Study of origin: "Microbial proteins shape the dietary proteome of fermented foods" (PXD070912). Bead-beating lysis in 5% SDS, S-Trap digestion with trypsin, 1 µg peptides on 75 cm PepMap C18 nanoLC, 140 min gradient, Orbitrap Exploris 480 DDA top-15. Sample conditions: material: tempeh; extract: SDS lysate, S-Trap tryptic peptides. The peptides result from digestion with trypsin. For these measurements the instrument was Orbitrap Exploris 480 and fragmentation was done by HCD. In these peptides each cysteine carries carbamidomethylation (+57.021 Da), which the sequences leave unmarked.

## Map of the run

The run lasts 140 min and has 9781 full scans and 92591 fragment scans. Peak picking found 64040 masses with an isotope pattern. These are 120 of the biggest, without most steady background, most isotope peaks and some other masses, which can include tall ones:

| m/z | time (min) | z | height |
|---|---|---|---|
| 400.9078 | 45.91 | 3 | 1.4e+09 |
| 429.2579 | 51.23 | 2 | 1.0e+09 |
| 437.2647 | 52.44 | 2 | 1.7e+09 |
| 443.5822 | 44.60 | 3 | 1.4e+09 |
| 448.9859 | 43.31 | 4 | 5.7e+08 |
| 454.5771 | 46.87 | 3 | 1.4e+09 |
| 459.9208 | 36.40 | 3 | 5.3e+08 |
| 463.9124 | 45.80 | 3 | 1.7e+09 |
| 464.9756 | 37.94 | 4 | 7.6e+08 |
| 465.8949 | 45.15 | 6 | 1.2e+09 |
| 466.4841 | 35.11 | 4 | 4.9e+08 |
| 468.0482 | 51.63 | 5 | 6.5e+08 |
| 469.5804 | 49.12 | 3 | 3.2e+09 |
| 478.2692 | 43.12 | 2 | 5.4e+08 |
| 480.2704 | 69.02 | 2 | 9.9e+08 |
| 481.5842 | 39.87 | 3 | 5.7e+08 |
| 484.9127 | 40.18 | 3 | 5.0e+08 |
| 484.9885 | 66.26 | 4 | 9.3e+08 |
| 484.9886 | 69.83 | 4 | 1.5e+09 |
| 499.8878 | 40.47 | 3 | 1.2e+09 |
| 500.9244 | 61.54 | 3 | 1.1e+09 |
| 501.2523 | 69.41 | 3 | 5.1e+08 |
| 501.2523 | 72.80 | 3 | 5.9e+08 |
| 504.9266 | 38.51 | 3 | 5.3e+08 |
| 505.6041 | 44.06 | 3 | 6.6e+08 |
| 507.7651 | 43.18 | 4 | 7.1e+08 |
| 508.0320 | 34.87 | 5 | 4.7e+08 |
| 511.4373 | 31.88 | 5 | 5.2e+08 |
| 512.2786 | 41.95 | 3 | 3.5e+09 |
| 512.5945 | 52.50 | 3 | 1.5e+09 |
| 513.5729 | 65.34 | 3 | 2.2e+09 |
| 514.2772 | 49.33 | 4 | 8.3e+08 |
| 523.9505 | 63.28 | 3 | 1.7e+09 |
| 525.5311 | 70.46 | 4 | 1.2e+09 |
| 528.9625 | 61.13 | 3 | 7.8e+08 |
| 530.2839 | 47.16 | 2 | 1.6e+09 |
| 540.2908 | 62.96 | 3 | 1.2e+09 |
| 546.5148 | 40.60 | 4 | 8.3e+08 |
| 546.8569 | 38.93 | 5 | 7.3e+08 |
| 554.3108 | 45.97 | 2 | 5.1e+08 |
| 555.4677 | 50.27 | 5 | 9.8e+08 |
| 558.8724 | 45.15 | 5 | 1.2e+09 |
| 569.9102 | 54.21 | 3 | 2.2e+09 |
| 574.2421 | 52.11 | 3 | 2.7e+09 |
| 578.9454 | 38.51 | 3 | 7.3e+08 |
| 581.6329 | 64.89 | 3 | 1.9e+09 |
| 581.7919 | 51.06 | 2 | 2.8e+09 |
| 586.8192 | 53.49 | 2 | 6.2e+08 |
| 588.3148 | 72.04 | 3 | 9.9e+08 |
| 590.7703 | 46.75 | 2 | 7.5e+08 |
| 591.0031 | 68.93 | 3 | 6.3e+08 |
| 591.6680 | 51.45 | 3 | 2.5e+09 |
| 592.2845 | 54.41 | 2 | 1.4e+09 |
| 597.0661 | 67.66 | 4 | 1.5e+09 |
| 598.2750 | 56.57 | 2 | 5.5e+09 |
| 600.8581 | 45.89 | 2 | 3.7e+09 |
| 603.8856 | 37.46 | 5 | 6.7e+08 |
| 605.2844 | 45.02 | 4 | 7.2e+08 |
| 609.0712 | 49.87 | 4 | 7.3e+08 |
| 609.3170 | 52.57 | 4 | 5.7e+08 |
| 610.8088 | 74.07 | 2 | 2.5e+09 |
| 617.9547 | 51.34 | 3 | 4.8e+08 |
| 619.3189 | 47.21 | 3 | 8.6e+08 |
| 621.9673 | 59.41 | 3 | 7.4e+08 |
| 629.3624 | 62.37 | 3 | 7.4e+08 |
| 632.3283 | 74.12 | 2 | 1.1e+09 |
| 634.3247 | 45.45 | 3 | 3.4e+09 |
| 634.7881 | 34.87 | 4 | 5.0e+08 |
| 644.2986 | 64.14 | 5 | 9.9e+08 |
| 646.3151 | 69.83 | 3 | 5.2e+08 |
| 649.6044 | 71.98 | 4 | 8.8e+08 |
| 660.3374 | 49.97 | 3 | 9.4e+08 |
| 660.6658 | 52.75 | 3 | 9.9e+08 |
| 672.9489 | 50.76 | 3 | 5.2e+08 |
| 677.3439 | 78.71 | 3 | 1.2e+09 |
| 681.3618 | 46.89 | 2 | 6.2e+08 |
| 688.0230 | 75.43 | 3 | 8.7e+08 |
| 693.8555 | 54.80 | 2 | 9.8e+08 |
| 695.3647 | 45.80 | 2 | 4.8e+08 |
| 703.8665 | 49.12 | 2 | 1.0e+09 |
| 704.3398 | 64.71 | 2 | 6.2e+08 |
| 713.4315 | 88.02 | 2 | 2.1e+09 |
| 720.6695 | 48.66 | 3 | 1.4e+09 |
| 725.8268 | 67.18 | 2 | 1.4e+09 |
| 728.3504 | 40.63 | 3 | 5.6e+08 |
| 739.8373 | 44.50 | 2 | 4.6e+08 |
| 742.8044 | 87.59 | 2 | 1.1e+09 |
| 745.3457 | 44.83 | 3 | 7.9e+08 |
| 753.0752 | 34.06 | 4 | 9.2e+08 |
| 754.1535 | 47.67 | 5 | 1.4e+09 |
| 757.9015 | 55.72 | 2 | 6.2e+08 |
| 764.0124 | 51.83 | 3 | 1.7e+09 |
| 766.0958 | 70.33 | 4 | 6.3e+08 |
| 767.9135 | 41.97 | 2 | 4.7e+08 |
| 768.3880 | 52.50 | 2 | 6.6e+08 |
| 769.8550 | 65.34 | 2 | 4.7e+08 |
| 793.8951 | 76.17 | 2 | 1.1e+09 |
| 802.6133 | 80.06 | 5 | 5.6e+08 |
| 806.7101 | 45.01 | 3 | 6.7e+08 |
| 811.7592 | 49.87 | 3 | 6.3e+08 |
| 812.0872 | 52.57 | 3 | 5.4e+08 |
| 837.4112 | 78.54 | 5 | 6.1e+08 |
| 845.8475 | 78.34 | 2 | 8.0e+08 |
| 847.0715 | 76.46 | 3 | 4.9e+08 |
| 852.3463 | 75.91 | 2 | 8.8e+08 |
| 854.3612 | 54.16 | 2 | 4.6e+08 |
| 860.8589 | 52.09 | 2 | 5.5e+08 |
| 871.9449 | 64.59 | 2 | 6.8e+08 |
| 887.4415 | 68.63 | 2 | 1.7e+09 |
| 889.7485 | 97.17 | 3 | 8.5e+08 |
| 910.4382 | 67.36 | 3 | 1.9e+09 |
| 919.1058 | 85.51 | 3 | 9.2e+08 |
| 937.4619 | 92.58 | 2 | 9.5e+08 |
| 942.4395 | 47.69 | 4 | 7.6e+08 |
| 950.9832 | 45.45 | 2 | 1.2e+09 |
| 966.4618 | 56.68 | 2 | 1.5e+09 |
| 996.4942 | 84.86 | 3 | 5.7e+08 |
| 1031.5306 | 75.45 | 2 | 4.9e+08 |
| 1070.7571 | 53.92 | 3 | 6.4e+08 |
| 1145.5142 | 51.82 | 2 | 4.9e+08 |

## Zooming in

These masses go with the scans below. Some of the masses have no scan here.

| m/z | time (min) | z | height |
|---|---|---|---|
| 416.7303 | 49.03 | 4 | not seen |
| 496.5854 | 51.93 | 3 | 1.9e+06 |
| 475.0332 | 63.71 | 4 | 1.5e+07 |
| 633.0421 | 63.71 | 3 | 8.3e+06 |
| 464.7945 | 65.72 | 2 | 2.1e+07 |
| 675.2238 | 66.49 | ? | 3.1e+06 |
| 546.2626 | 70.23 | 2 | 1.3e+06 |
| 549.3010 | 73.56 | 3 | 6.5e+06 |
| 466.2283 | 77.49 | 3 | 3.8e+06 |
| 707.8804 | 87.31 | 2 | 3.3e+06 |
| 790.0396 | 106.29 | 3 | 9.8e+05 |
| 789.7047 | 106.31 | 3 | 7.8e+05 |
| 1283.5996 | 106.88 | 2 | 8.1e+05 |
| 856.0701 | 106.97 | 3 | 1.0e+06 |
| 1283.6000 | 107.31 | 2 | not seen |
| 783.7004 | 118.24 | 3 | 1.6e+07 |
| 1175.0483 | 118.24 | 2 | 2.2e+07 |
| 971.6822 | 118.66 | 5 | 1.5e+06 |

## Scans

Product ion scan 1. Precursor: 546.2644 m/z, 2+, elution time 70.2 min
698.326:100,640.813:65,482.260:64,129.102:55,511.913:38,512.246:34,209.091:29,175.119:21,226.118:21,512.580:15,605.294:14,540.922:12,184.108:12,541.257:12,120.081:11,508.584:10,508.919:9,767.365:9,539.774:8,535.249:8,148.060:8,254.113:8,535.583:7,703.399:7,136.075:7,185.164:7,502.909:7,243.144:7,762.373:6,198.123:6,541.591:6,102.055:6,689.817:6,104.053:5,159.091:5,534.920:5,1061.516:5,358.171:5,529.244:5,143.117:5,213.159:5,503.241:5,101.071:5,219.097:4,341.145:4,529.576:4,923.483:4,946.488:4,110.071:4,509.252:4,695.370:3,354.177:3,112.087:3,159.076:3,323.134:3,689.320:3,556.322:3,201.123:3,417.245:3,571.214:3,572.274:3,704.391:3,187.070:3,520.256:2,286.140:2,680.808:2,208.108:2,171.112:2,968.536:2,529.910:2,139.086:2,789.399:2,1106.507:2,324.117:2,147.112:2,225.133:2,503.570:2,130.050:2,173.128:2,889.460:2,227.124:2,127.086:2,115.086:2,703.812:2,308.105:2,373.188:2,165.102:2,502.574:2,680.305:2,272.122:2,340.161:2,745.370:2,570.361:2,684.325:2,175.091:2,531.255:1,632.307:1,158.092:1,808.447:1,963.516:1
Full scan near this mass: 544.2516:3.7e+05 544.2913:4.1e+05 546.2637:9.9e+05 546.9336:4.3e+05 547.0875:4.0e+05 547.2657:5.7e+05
Marked peaks:
m/z 120.08: immonium F
m/z 148.06: y1
m/z 185.16: a2
m/z 102.06: immonium E
m/z 213.16: b2
m/z 101.07: immonium Q
m/z 219.10: y2
m/z 520.26: b4
m/z 130.05: y1-H2O
m/z 745.37: b6
Sequence: LVFCPQQAE - 70%

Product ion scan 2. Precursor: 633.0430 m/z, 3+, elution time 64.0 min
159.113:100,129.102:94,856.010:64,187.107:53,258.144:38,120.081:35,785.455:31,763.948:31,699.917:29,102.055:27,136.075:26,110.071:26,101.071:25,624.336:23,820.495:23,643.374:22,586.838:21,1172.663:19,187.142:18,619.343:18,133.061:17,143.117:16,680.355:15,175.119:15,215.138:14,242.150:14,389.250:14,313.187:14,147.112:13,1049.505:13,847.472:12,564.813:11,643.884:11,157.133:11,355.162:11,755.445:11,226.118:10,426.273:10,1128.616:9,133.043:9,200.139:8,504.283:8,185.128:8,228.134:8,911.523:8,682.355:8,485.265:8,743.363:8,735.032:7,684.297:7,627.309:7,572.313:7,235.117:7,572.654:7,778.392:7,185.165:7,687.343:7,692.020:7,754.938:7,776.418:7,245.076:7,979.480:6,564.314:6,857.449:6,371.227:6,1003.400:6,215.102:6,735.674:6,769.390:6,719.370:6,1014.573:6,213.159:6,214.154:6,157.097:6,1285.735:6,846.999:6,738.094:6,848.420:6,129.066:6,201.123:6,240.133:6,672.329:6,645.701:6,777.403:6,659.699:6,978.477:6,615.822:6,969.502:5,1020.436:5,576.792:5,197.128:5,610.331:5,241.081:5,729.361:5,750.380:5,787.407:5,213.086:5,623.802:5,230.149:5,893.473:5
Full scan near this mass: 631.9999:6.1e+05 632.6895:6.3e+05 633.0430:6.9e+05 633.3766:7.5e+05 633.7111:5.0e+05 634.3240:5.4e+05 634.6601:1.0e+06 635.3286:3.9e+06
Marked peaks:
m/z 159.11: a2
m/z 129.10: y1-H2O
m/z 856.01: y17++
m/z 187.11: b2
m/z 258.14: b3
m/z 785.46: y8
m/z 763.95: y15++
m/z 699.92: y14++
m/z 101.07: immonium Q
m/z 820.50: y16++
m/z 643.37: y13++
m/z 586.84: y12++
m/z 1172.66: y12
m/z 389.25: y4
m/z 313.19: internal-ALQ
m/z 147.11: y1
m/z 755.45: y15-NH3++
m/z 426.27: internal-ALQL
m/z 504.28: y5
m/z 754.94: b15++
m/z 371.23: b4
m/z 1285.74: y13
m/z 847.00: y17-H2O++
m/z 240.13: b3-H2O
m/z 230.15: a3
Sequence: SVALQLISATKPLAN[Deamidated]GKGK - 98%

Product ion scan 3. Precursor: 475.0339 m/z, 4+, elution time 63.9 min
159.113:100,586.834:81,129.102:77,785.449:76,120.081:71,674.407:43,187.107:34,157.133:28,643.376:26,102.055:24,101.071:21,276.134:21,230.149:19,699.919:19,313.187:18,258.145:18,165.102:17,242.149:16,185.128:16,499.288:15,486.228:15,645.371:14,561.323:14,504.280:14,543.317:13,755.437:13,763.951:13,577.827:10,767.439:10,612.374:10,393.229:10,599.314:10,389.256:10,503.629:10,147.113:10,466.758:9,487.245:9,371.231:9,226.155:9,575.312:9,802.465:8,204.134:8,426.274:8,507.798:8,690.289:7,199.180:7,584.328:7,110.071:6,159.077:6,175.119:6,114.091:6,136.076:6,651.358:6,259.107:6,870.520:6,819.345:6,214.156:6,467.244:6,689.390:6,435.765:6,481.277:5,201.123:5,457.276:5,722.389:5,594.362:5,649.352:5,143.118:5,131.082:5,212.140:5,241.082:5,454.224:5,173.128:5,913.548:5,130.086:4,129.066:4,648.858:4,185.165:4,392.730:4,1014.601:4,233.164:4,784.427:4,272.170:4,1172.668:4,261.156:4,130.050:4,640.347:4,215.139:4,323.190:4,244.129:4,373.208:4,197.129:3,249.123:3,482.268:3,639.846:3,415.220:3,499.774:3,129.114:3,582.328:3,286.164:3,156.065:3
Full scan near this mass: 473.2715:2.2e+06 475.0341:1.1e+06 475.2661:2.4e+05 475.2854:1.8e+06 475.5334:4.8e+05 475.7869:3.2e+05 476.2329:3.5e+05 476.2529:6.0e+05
Same neutral mass as scan 2, at another charge and at about the same time. The peaks in common include scan 2's y4, y5, y8, y12, y12++, y13++, y14++ and y15++.
Marked peaks:
m/z 159.11: a2
m/z 586.83: y12++
m/z 129.10: y1-H2O
m/z 785.45: y8
m/z 187.11: b2
m/z 157.13: internal-AL-CO
m/z 643.38: y13++
m/z 101.07: immonium Q
m/z 230.15: a3
m/z 699.92: y14++
m/z 313.19: internal-ALQ
m/z 258.15: b3
m/z 242.15: internal-LQ
m/z 185.13: internal-AL
m/z 499.29: b5
m/z 504.28: y5
m/z 543.32: y11++
m/z 755.44: y15-NH3++
m/z 763.95: y15++
m/z 577.83: y12-H2O++
m/z 612.37: b6
m/z 393.23: y8++
m/z 389.26: y4
m/z 147.11: y1
m/z 487.25: y5-NH3
m/z 371.23: b4
m/z 226.16: internal-KP
m/z 575.31: y6
m/z 204.13: y2
m/z 426.27: internal-ALQL
m/z 507.80: y10++
m/z 159.08: internal-SA
m/z 214.16: internal-LQ-CO
m/z 481.28: b5-H2O
m/z 201.12: internal-IS
m/z 457.28: y9++
m/z 594.36: b6-H2O
m/z 131.08: internal-SA-CO
m/z 173.13: internal-IS-CO
m/z 913.55: y9
m/z 130.09: y1-NH3
m/z 1014.60: y10
m/z 1172.67: y12
m/z 244.13: y5-NH3++
m/z 373.21: internal-ISAT
m/z 482.27: b5-NH3
m/z 582.33: internal-PLAN[Deamidated]GK
Sequence: SVALQLISATKPLAN[Deamidated]GKGK - 95%

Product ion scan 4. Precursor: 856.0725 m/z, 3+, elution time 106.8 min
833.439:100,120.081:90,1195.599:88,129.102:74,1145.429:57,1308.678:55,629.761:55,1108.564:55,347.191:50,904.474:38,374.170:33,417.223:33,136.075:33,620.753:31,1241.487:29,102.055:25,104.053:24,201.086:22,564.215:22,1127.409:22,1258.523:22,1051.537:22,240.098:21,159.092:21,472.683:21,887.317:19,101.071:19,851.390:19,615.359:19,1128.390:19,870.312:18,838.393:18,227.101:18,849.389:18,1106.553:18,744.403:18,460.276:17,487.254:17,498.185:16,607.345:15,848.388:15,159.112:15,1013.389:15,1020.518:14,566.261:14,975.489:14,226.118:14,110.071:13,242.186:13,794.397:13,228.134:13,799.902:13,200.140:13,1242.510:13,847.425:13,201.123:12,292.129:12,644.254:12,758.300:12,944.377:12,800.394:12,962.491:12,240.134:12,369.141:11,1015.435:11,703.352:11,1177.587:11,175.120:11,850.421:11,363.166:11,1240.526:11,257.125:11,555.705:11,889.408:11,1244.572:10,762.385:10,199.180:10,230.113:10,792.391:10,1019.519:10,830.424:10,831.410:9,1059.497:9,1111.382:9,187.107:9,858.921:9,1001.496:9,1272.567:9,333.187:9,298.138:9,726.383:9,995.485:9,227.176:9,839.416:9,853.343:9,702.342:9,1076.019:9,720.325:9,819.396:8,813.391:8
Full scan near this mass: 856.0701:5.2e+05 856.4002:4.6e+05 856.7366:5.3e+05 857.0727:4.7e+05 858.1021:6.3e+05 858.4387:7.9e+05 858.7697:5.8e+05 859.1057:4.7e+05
Marked peaks:
m/z 833.44: y7
m/z 120.08: immonium F
m/z 1195.60: y11
m/z 1145.43: b10
m/z 1308.68: y12
m/z 1108.56: y10
m/z 347.19: y3
m/z 904.47: y8
m/z 374.17: internal-PEF
m/z 417.22: y7++
m/z 1241.49: b11-NH3
m/z 102.06: immonium E
m/z 201.09: y2-H2O
m/z 1127.41: b10-H2O
m/z 1258.52: b11
m/z 1051.54: y9
m/z 240.10: b2-NH3
m/z 101.07: a1
m/z 1128.39: b10-NH3
m/z 870.31: b7-NH3
m/z 227.10: internal-PE
m/z 460.28: y4
m/z 487.25: internal-PEFL
m/z 498.19: b4-NH3
m/z 607.35: y5
m/z 1013.39: b9-H2O
m/z 242.19: internal-LK
m/z 228.13: internal-NI
m/z 200.14: internal-NI-CO
m/z 201.12: internal-LS
m/z 292.13: internal-SGF
m/z 644.25: b5
m/z 758.30: b6
m/z 369.14: b3-NH3
m/z 1177.59: y11-H2O
m/z 363.17: internal-SGFA
m/z 1240.53: b11-H2O
m/z 257.13: b2
m/z 199.18: internal-IL-CO
m/z 298.14: internal-APE
m/z 227.18: internal-IL
Sequence: QQEEENEGSNILSGFAPEFLKEA - 99%

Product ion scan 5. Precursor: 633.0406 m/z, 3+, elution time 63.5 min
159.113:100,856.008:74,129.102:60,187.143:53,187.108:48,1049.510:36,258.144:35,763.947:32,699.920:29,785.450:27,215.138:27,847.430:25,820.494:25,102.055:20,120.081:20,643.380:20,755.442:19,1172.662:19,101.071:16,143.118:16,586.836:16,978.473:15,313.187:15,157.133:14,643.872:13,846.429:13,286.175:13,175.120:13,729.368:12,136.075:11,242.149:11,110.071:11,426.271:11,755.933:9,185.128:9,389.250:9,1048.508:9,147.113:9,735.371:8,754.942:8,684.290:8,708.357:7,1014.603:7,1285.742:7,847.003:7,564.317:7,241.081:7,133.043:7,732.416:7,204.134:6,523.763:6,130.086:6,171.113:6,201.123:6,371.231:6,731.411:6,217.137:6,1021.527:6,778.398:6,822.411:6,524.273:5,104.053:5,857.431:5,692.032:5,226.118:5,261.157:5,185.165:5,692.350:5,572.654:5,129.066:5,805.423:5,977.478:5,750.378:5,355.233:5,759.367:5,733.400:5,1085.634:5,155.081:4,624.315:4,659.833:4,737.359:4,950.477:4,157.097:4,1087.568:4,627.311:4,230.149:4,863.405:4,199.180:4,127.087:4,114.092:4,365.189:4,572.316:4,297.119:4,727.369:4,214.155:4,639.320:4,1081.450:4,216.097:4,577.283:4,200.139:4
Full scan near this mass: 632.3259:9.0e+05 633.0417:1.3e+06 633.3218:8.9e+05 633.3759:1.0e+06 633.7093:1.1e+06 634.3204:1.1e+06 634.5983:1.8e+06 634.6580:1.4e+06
The same neutral mass as scan 3, in a different charge state and at about the same time. Recurring here: that scan's y4, y8, y10, y12, y12++, y13++, y14++ and y15++.
Marked peaks:
m/z 159.11: a2
m/z 856.01: y17++
m/z 129.10: y1-H2O
m/z 187.11: b2
m/z 258.14: b3
m/z 763.95: y15++
m/z 699.92: y14++
m/z 785.45: y8
m/z 820.49: y16++
m/z 643.38: y13++
m/z 755.44: y15-NH3++
m/z 1172.66: y12
m/z 101.07: immonium Q
m/z 143.12: internal-VA-CO
m/z 586.84: y12++
m/z 313.19: internal-ALQ
m/z 157.13: internal-AL-CO
m/z 242.15: internal-LQ
m/z 426.27: internal-ALQL
m/z 185.13: internal-AL
m/z 389.25: y4
m/z 147.11: y1
m/z 754.94: b15++
m/z 1014.60: y10
m/z 1285.74: y13
m/z 847.00: y17-H2O++
m/z 204.13: y2
m/z 130.09: y1-NH3
m/z 171.11: internal-VA
m/z 201.12: internal-IS
m/z 371.23: b4
m/z 355.23: internal-LQL
m/z 1085.63: y11
m/z 230.15: a3
m/z 214.16: internal-LQ-CO
Sequence: SVALQLISATKPLAN[Deamidated]GKGK - 95%

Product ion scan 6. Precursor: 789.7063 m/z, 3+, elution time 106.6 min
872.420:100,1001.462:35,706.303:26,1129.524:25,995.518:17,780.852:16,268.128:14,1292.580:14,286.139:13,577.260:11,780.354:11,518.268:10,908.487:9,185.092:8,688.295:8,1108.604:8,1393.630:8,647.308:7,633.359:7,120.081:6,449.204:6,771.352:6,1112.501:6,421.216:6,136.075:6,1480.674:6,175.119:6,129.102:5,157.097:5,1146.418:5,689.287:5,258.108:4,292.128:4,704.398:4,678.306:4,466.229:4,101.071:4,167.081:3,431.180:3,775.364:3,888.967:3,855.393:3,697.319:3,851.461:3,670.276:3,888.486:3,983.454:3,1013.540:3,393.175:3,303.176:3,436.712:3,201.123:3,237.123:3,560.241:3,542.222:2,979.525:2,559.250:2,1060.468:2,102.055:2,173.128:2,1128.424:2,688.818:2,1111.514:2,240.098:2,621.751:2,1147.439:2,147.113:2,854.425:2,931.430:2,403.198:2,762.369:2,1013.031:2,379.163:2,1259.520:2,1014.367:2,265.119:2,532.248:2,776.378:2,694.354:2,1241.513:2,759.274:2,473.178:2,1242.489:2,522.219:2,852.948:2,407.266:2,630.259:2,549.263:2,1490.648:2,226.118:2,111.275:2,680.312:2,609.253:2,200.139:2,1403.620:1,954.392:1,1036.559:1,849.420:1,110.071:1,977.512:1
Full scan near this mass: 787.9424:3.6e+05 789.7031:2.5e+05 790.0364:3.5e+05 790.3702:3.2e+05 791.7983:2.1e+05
Marked peaks:
m/z 995.52: y9
m/z 908.49: y8
m/z 1108.60: y10
m/z 633.36: y5
m/z 120.08: immonium F
m/z 129.10: y1-H2O
m/z 1146.42: b10
m/z 258.11: b2
m/z 704.40: y6
m/z 101.07: immonium Q
m/z 851.46: y7
m/z 102.06: a1
m/z 240.10: b2-H2O
m/z 147.11: y1
m/z 1014.37: b9-H2O
m/z 759.27: b6
m/z 1242.49: b11-NH3
m/z 407.27: y3
m/z 977.51: y9-H2O
Sequence: Q[Deamidated]QEEENEGSNILSGFAPEFLK - 45%; else QQ[Deamidated]EEENEGSNILSGFAPEFLK - 25%; else QQEEEN[Deamidated]EGSNILSGFAPEFLK - 15%

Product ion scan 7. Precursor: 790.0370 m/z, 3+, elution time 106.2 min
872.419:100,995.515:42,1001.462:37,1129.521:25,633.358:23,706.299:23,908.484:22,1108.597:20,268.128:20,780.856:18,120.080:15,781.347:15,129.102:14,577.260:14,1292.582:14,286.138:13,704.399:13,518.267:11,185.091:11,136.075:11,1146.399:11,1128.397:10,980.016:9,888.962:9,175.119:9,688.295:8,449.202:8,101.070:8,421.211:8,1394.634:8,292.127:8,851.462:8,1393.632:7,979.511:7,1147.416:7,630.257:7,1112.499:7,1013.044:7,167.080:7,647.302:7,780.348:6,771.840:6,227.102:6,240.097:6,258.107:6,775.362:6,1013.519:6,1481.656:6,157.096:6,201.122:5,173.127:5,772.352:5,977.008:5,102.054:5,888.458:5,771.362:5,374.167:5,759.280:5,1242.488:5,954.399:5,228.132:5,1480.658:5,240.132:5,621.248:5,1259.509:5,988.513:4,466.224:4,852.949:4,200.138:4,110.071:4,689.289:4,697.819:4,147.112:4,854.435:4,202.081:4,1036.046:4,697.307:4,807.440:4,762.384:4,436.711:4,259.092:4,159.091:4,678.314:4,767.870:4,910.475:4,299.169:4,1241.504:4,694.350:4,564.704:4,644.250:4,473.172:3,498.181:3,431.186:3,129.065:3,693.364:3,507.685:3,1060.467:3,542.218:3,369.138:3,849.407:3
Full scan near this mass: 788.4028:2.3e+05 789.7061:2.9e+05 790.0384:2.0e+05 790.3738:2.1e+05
Marked peaks:
m/z 995.52: y9
m/z 633.36: y5
m/z 908.48: y8
m/z 1108.60: y10
m/z 120.08: immonium F
m/z 129.10: y1-H2O
m/z 704.40: y6
m/z 1128.40: b10-H2O
m/z 101.07: a1
m/z 292.13: internal-SGF
m/z 851.46: y7
m/z 240.10: b2-NH3
m/z 102.05: immonium E
m/z 374.17: internal-PEF
m/z 759.28: b6
m/z 1259.51: b11
m/z 147.11: y1
m/z 644.25: b5
m/z 498.18: b4-NH3
m/z 369.14: b3-NH3
Sequence: QQEEEN[Deamidated]EGSNILSGFAPEFLK picked at isotope +1 - 85%

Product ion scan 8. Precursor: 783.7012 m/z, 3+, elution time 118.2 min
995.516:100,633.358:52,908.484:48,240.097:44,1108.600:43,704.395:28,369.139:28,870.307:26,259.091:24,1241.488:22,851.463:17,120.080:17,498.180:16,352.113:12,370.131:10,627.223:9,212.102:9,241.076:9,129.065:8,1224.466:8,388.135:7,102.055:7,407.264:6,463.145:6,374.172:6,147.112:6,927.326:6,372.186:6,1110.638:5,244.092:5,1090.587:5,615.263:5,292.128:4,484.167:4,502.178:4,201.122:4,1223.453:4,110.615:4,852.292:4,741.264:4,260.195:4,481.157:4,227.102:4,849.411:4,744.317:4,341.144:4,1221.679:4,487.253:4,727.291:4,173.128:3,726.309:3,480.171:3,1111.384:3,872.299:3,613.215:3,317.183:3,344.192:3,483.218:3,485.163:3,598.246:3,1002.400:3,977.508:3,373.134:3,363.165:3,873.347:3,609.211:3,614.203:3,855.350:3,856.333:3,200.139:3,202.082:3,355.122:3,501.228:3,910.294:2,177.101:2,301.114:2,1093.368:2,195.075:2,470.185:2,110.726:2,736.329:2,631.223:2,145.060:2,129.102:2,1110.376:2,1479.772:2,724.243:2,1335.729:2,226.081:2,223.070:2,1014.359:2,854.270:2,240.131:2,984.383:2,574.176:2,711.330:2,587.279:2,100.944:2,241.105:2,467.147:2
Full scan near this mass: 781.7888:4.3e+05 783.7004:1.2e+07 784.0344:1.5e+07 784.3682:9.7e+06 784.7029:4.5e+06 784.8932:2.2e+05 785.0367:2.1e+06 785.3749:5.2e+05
Marked peaks:
m/z 995.52: y9
m/z 633.36: y5
m/z 908.48: y8
m/z 240.10: b2
m/z 1108.60: y10
m/z 704.40: y6
m/z 369.14: b3
m/z 870.31: b7
m/z 259.09: internal-EE
m/z 1241.49: b11
m/z 851.46: y7
m/z 120.08: immonium F
m/z 498.18: b4
m/z 352.11: b3-NH3
m/z 627.22: b5
m/z 212.10: a2
m/z 1224.47: b11-NH3
m/z 388.14: internal-EEE
m/z 102.06: immonium E
m/z 407.26: y3
m/z 374.17: internal-PEF
m/z 147.11: y1
m/z 927.33: b8
m/z 372.19: internal-GSNI
m/z 244.09: internal-EN
m/z 1090.59: y10-H2O
m/z 292.13: internal-SGF
m/z 502.18: internal-EEEN
m/z 201.12: internal-LS
m/z 852.29: b7-H2O
m/z 741.26: b6
m/z 260.20: y2
m/z 481.16: b4-NH3
m/z 227.10: internal-PE
m/z 341.14: a3
m/z 1221.68: y11
m/z 487.25: internal-PEFL
m/z 173.13: internal-LS-CO
m/z 480.17: b4-H2O
m/z 1111.38: b10-NH3
m/z 317.18: y5++
m/z 977.51: y9-H2O
m/z 373.13: internal-EEN
m/z 363.17: internal-SGFA
m/z 609.21: b5-H2O
m/z 202.08: internal-SN
m/z 355.12: internal-EEN-H2O
m/z 910.29: b8-NH3
m/z 301.11: internal-NEG
m/z 470.19: a4
m/z 145.06: internal-GS
m/z 129.10: y1-H2O
m/z 1479.77: y14
m/z 724.24: b6-NH3
m/z 1335.73: y12
m/z 226.08: internal-EN-H2O
m/z 223.07: b2-NH3
m/z 1014.36: b9
Sequence: [Gln->pyro-Glu]-QQEEENEGSNILSGFAPEFLK - 99%

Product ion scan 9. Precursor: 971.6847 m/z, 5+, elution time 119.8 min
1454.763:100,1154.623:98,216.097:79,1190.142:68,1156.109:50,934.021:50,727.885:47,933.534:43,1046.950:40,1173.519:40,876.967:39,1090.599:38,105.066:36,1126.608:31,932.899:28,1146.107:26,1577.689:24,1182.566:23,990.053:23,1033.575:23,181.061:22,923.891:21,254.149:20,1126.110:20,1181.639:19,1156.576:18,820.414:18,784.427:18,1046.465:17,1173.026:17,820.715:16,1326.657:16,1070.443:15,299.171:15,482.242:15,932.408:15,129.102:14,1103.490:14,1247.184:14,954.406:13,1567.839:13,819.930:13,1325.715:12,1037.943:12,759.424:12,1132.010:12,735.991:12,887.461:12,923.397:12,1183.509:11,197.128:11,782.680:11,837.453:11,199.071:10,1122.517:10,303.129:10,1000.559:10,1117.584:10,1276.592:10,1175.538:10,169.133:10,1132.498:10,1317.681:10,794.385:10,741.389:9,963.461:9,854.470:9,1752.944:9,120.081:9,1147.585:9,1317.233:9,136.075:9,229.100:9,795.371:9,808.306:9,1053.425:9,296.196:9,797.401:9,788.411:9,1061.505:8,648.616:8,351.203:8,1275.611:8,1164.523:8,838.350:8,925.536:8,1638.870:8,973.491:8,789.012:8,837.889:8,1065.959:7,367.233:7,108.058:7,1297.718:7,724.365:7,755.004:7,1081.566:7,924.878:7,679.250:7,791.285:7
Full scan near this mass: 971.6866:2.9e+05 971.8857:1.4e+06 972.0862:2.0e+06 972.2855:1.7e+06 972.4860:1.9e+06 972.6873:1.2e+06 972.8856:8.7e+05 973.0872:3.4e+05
Marked peaks: -
Sequence: none found

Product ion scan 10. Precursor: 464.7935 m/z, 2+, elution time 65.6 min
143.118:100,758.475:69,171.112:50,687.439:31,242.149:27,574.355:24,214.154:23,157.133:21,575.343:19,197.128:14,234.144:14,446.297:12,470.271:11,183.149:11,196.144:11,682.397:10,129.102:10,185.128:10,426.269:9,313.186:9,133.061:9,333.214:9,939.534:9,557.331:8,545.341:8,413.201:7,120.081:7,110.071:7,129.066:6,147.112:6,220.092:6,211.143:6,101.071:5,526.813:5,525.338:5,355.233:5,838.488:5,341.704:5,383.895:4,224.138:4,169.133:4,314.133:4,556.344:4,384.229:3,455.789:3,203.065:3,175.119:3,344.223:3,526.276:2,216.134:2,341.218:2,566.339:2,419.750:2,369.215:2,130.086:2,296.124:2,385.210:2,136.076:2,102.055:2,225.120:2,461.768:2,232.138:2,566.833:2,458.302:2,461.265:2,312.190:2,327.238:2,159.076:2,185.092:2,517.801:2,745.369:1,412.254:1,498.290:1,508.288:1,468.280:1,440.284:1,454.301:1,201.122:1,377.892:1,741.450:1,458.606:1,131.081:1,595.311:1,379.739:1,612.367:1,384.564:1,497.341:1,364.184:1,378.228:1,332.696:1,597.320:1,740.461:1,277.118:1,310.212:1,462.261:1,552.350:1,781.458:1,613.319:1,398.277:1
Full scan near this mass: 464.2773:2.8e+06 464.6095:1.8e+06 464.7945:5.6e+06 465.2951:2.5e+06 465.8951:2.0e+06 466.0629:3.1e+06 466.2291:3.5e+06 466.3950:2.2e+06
Marked peaks:
m/z 143.12: a2
m/z 758.48: y7
m/z 171.11: b2
m/z 687.44: y6
m/z 242.15: b3
m/z 574.36: y5
m/z 214.15: a3
m/z 157.13: internal-LA-CO
m/z 234.14: y2
m/z 446.30: y4
m/z 129.10: y1-H2O
m/z 185.13: internal-LA
m/z 426.27: internal-LALQ
m/z 313.19: internal-ALQ
m/z 333.21: y3
m/z 557.33: y5-NH3
m/z 147.11: y1
m/z 101.07: immonium Q
m/z 355.23: b4
m/z 224.14: b3-H2O
m/z 556.34: y5-H2O
m/z 455.79: parent-H2O++
m/z 344.22: y6++
m/z 216.13: y2-H2O
m/z 341.22: internal-QLV
m/z 130.09: y1-NH3
m/z 327.24: a4
m/z 454.30: internal-LQLV
m/z 741.45: y7-NH3
m/z 379.74: y7++
m/z 740.46: y7-H2O
Sequence: GLALQLVSK - 98%
Probable co-eluting peptide: QIPLTGVHSIIGR [z=3] - y1 175.12, y2 232.14, y5 545.34, y6 682.40, y8 838.49, y9 939.53

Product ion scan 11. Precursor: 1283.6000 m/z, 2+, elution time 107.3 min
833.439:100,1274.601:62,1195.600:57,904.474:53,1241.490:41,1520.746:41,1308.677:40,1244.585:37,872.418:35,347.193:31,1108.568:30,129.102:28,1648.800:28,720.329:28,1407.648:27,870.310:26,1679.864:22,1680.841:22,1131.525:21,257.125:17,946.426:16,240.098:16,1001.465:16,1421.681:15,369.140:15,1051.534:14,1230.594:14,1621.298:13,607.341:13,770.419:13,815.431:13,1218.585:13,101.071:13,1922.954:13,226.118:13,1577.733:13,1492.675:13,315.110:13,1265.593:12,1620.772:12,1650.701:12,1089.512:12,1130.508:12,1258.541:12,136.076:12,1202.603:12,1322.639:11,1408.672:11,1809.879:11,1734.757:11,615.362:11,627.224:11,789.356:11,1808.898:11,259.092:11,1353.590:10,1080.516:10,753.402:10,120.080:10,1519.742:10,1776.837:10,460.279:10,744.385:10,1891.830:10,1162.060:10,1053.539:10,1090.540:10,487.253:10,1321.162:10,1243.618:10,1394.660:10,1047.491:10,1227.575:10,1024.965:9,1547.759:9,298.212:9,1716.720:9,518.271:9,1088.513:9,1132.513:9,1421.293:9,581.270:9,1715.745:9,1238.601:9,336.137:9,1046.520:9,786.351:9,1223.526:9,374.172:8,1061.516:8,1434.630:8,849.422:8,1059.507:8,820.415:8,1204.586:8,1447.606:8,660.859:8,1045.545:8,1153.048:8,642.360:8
The same neutral mass as scan 4, at another charge and at about the same time. Recurring here: that scan's y4, y5, y7, y8, y9, y10, y11 and y12.
Marked peaks:
m/z 833.44: y7
m/z 1274.60: parent-H2O++
m/z 1195.60: y11
m/z 904.47: y8
m/z 1241.49: b11-NH3
m/z 1308.68: y12
m/z 347.19: y3
m/z 1108.57: y10
m/z 870.31: b7-NH3
m/z 1679.86: y16
m/z 257.13: b2
m/z 240.10: b2-NH3
m/z 369.14: b3-NH3
m/z 1051.53: y9
m/z 607.34: y5
m/z 815.43: y7-H2O
m/z 101.07: a1
m/z 1922.95: y18
m/z 1258.54: b11
m/z 627.22: b5-NH3
m/z 1808.90: y17
m/z 259.09: internal-EE
m/z 1353.59: b12-H2O
m/z 120.08: immonium F
m/z 460.28: y4
m/z 1090.54: y10-H2O
m/z 487.25: internal-PEFL
m/z 1716.72: b16-NH3
m/z 1715.75: b16-H2O
m/z 374.17: internal-PEF
Sequence: QQEEENEGSNILSGFAPEFLKEA - 99%

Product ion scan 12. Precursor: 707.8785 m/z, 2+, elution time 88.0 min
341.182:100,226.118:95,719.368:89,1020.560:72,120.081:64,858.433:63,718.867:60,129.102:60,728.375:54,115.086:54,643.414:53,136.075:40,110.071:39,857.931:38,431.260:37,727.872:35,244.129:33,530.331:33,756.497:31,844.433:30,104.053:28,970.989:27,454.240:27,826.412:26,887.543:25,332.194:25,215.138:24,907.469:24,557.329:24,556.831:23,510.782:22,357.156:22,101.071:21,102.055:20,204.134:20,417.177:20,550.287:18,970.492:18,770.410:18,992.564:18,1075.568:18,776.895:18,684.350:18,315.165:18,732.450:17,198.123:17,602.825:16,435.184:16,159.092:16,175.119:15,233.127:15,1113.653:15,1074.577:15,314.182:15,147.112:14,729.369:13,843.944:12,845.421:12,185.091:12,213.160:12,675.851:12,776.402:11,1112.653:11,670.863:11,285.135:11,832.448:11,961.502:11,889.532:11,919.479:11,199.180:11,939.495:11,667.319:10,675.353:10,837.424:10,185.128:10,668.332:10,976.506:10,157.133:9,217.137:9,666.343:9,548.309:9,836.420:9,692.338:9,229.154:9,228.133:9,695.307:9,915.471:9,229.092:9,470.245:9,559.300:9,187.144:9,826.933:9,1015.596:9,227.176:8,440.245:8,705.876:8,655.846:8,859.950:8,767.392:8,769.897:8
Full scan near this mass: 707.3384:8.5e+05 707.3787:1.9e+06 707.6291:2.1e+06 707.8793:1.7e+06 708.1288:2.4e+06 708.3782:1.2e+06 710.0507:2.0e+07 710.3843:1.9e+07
Marked peaks: -
Sequence: not identified

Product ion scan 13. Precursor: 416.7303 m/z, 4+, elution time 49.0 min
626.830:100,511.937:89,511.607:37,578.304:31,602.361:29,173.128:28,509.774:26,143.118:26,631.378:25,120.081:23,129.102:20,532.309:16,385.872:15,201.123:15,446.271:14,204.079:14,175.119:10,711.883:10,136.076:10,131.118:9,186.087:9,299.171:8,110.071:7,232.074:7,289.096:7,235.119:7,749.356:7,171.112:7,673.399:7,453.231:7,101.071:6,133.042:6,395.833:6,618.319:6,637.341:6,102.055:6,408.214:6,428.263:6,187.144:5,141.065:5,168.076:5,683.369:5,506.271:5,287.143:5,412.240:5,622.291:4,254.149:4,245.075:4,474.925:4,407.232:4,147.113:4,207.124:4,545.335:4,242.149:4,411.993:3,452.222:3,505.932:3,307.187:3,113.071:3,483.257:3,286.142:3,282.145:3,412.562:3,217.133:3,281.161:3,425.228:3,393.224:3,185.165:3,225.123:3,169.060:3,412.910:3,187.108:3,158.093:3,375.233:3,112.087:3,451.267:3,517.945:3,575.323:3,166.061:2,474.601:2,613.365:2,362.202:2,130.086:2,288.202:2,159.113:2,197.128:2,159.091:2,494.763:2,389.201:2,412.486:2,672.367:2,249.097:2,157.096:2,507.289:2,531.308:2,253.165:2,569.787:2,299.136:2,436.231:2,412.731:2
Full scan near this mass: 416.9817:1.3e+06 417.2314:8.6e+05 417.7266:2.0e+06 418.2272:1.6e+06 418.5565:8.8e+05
Marked peaks:
m/z 626.83: y10++
m/z 578.30: y9++
m/z 509.77: y8++
m/z 385.87: y9+++
m/z 175.12: y1
m/z 711.88: y12++
m/z 136.08: immonium Y
m/z 299.17: b3
m/z 110.07: immonium H
m/z 749.36: y6
m/z 453.23: y7++
m/z 101.07: immonium Q
m/z 618.32: y10-NH3++
m/z 102.06: immonium E
m/z 683.37: y11++
m/z 474.93: y12+++
m/z 242.15: b2
m/z 452.22: y3
m/z 282.15: b3-NH3
m/z 281.16: b3-H2O
m/z 225.12: b2-NH3
m/z 158.09: y1-NH3
m/z 112.09: immonium R-NH3
m/z 569.79: y9-NH3++
Sequence: IQGIPHLRPAEYNR - 99%

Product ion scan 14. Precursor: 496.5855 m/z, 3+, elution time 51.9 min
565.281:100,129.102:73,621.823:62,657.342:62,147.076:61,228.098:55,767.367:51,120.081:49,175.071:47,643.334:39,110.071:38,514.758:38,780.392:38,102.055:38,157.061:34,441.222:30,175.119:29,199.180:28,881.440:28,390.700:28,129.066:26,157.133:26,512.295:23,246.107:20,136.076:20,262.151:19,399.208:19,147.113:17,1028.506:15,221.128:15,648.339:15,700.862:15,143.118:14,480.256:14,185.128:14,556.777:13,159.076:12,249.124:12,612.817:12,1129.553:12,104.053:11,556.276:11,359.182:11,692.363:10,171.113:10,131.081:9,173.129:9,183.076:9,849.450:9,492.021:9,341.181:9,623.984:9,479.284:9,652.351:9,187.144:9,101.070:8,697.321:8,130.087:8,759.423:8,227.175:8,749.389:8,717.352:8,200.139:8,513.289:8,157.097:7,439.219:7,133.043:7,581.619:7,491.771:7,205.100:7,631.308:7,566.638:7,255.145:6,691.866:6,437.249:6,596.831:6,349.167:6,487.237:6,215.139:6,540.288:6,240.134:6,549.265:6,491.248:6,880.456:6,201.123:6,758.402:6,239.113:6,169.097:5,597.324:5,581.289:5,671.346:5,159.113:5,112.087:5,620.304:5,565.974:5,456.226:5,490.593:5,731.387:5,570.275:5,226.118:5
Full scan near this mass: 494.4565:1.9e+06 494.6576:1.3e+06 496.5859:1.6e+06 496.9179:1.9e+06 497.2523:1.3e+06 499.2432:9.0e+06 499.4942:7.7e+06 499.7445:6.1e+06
Marked peaks:
m/z 565.28: y9++
m/z 621.82: y10++
m/z 657.34: y11++
m/z 147.08: a2
m/z 228.10: b3-H2O
m/z 120.08: immonium F
m/z 175.07: b2
m/z 643.33: y5
m/z 110.07: immonium H
m/z 514.76: y8++
m/z 780.39: y6
m/z 157.06: b2-H2O
m/z 441.22: y7++
m/z 175.12: y1
m/z 881.44: y7
m/z 390.70: y6++
m/z 157.13: internal-AL-CO
m/z 512.30: y4
m/z 246.11: b3
m/z 262.15: y2
m/z 399.21: y3
m/z 1028.51: y8
m/z 221.13: internal-TF-CO
m/z 648.34: y11-H2O++
m/z 700.86: y12++
m/z 185.13: internal-AL
m/z 556.78: y9-H2O++ iso1
m/z 159.08: internal-SA
m/z 249.12: internal-TF
m/z 612.82: y10-H2O++
m/z 1129.55: y9
m/z 104.05: immonium M
m/z 556.28: y9-H2O++
m/z 131.08: internal-SA-CO
m/z 341.18: b4-H2O
m/z 187.14: internal-LT-CO
m/z 215.14: internal-LT
m/z 239.11: internal-TH
m/z 112.09: immonium R-NH3
Sequence: SSALTFTHMLHSR - 99%

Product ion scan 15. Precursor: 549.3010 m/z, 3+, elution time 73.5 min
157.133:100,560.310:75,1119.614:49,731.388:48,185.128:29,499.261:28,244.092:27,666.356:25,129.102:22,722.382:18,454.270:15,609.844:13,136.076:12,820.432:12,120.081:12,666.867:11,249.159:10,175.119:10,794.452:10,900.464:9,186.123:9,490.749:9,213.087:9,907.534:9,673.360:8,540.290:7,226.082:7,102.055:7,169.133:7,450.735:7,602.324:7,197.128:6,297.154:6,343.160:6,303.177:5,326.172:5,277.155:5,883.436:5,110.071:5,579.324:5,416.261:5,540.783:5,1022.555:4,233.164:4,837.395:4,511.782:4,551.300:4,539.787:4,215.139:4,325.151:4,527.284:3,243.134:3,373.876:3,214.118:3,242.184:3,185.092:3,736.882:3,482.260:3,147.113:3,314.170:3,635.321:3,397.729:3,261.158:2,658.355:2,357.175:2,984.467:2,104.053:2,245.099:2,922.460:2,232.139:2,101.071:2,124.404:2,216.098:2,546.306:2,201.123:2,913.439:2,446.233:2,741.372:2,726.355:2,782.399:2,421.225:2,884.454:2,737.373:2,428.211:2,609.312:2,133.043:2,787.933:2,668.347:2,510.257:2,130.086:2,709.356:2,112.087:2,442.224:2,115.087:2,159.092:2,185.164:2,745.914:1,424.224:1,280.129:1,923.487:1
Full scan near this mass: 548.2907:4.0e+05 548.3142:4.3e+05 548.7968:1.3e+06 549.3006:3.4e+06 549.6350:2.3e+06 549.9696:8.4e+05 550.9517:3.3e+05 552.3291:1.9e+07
Marked peaks:
m/z 157.13: a2
m/z 560.31: y10++
m/z 1119.61: y10
m/z 731.39: y13++
m/z 185.13: b2
m/z 244.09: internal-EN
m/z 666.36: y6
m/z 722.38: y13-H2O++
m/z 454.27: y8++
m/z 609.84: y11++
m/z 136.08: immonium Y
m/z 666.87: y12++
m/z 175.12: y1
m/z 794.45: y7
m/z 186.12: internal-NV-CO
m/z 213.09: internal-PD
m/z 907.53: y8
m/z 226.08: internal-EN-H2O
m/z 102.06: immonium E
m/z 169.13: internal-VP-CO
m/z 197.13: internal-VP
m/z 343.16: internal-ENV
m/z 303.18: y3
m/z 326.17: internal-PDL
m/z 579.32: y5
m/z 416.26: y4
m/z 1022.56: y9
m/z 511.78: y9++
m/z 551.30: y10-H2O++
m/z 215.14: internal-IE-CO
m/z 325.15: internal-ENV-H2O
m/z 527.28: b5
m/z 243.13: internal-IE
m/z 214.12: internal-NV
m/z 242.18: internal-LK
m/z 185.09: internal-PD-CO
m/z 482.26: b9-NH3++
m/z 314.17: b3
m/z 397.73: y7++
m/z 658.36: y12-NH3++
m/z 357.18: internal-IEN
m/z 216.10: internal-EN-CO
m/z 428.21: b4
m/z 787.93: y14++
m/z 510.26: b5-NH3
m/z 112.09: immonium R-NH3
Sequence: AIENVPDLKSYLGAR - 99%
Probable co-eluting peptide: YLFAGVVDGR [z=2] - y2 232.14, b2 277.16, b3 424.22, y4 446.23, y6 602.32, y7 673.36, y8 820.43, b9 922.46

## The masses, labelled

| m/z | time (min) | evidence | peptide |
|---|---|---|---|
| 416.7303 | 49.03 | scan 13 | IQGIPHLRPAEYNR |
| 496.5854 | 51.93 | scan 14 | SSALTFTHMLHSR |
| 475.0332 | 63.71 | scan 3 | SVALQLISATKPLAN[Deamidated]GKGK |
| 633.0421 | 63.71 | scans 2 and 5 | SVALQLISATKPLAN[Deamidated]GKGK |
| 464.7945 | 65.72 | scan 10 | GLALQLVSK |
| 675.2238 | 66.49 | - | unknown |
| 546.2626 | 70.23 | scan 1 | LVFCPQQAE (uncertain) |
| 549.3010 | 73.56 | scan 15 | AIENVPDLKSYLGAR |
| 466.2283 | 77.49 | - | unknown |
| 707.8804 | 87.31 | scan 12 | unknown |
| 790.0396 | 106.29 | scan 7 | QQEEEN[Deamidated]EGSNILSGFAPEFLK picked at isotope +1 |
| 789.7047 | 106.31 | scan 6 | Q[Deamidated]QEEENEGSNILSGFAPEFLK (site uncertain) |
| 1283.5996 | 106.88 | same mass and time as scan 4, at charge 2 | QQEEENEGSNILSGFAPEFLKEA |
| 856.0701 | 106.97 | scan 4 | QQEEENEGSNILSGFAPEFLKEA |
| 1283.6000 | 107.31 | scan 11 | QQEEENEGSNILSGFAPEFLKEA |
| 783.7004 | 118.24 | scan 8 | [Gln->pyro-Glu]-QQEEENEGSNILSGFAPEFLK |
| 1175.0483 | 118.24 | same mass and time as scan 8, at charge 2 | [Gln->pyro-Glu]-QQEEENEGSNILSGFAPEFLK |
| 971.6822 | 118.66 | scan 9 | unknown |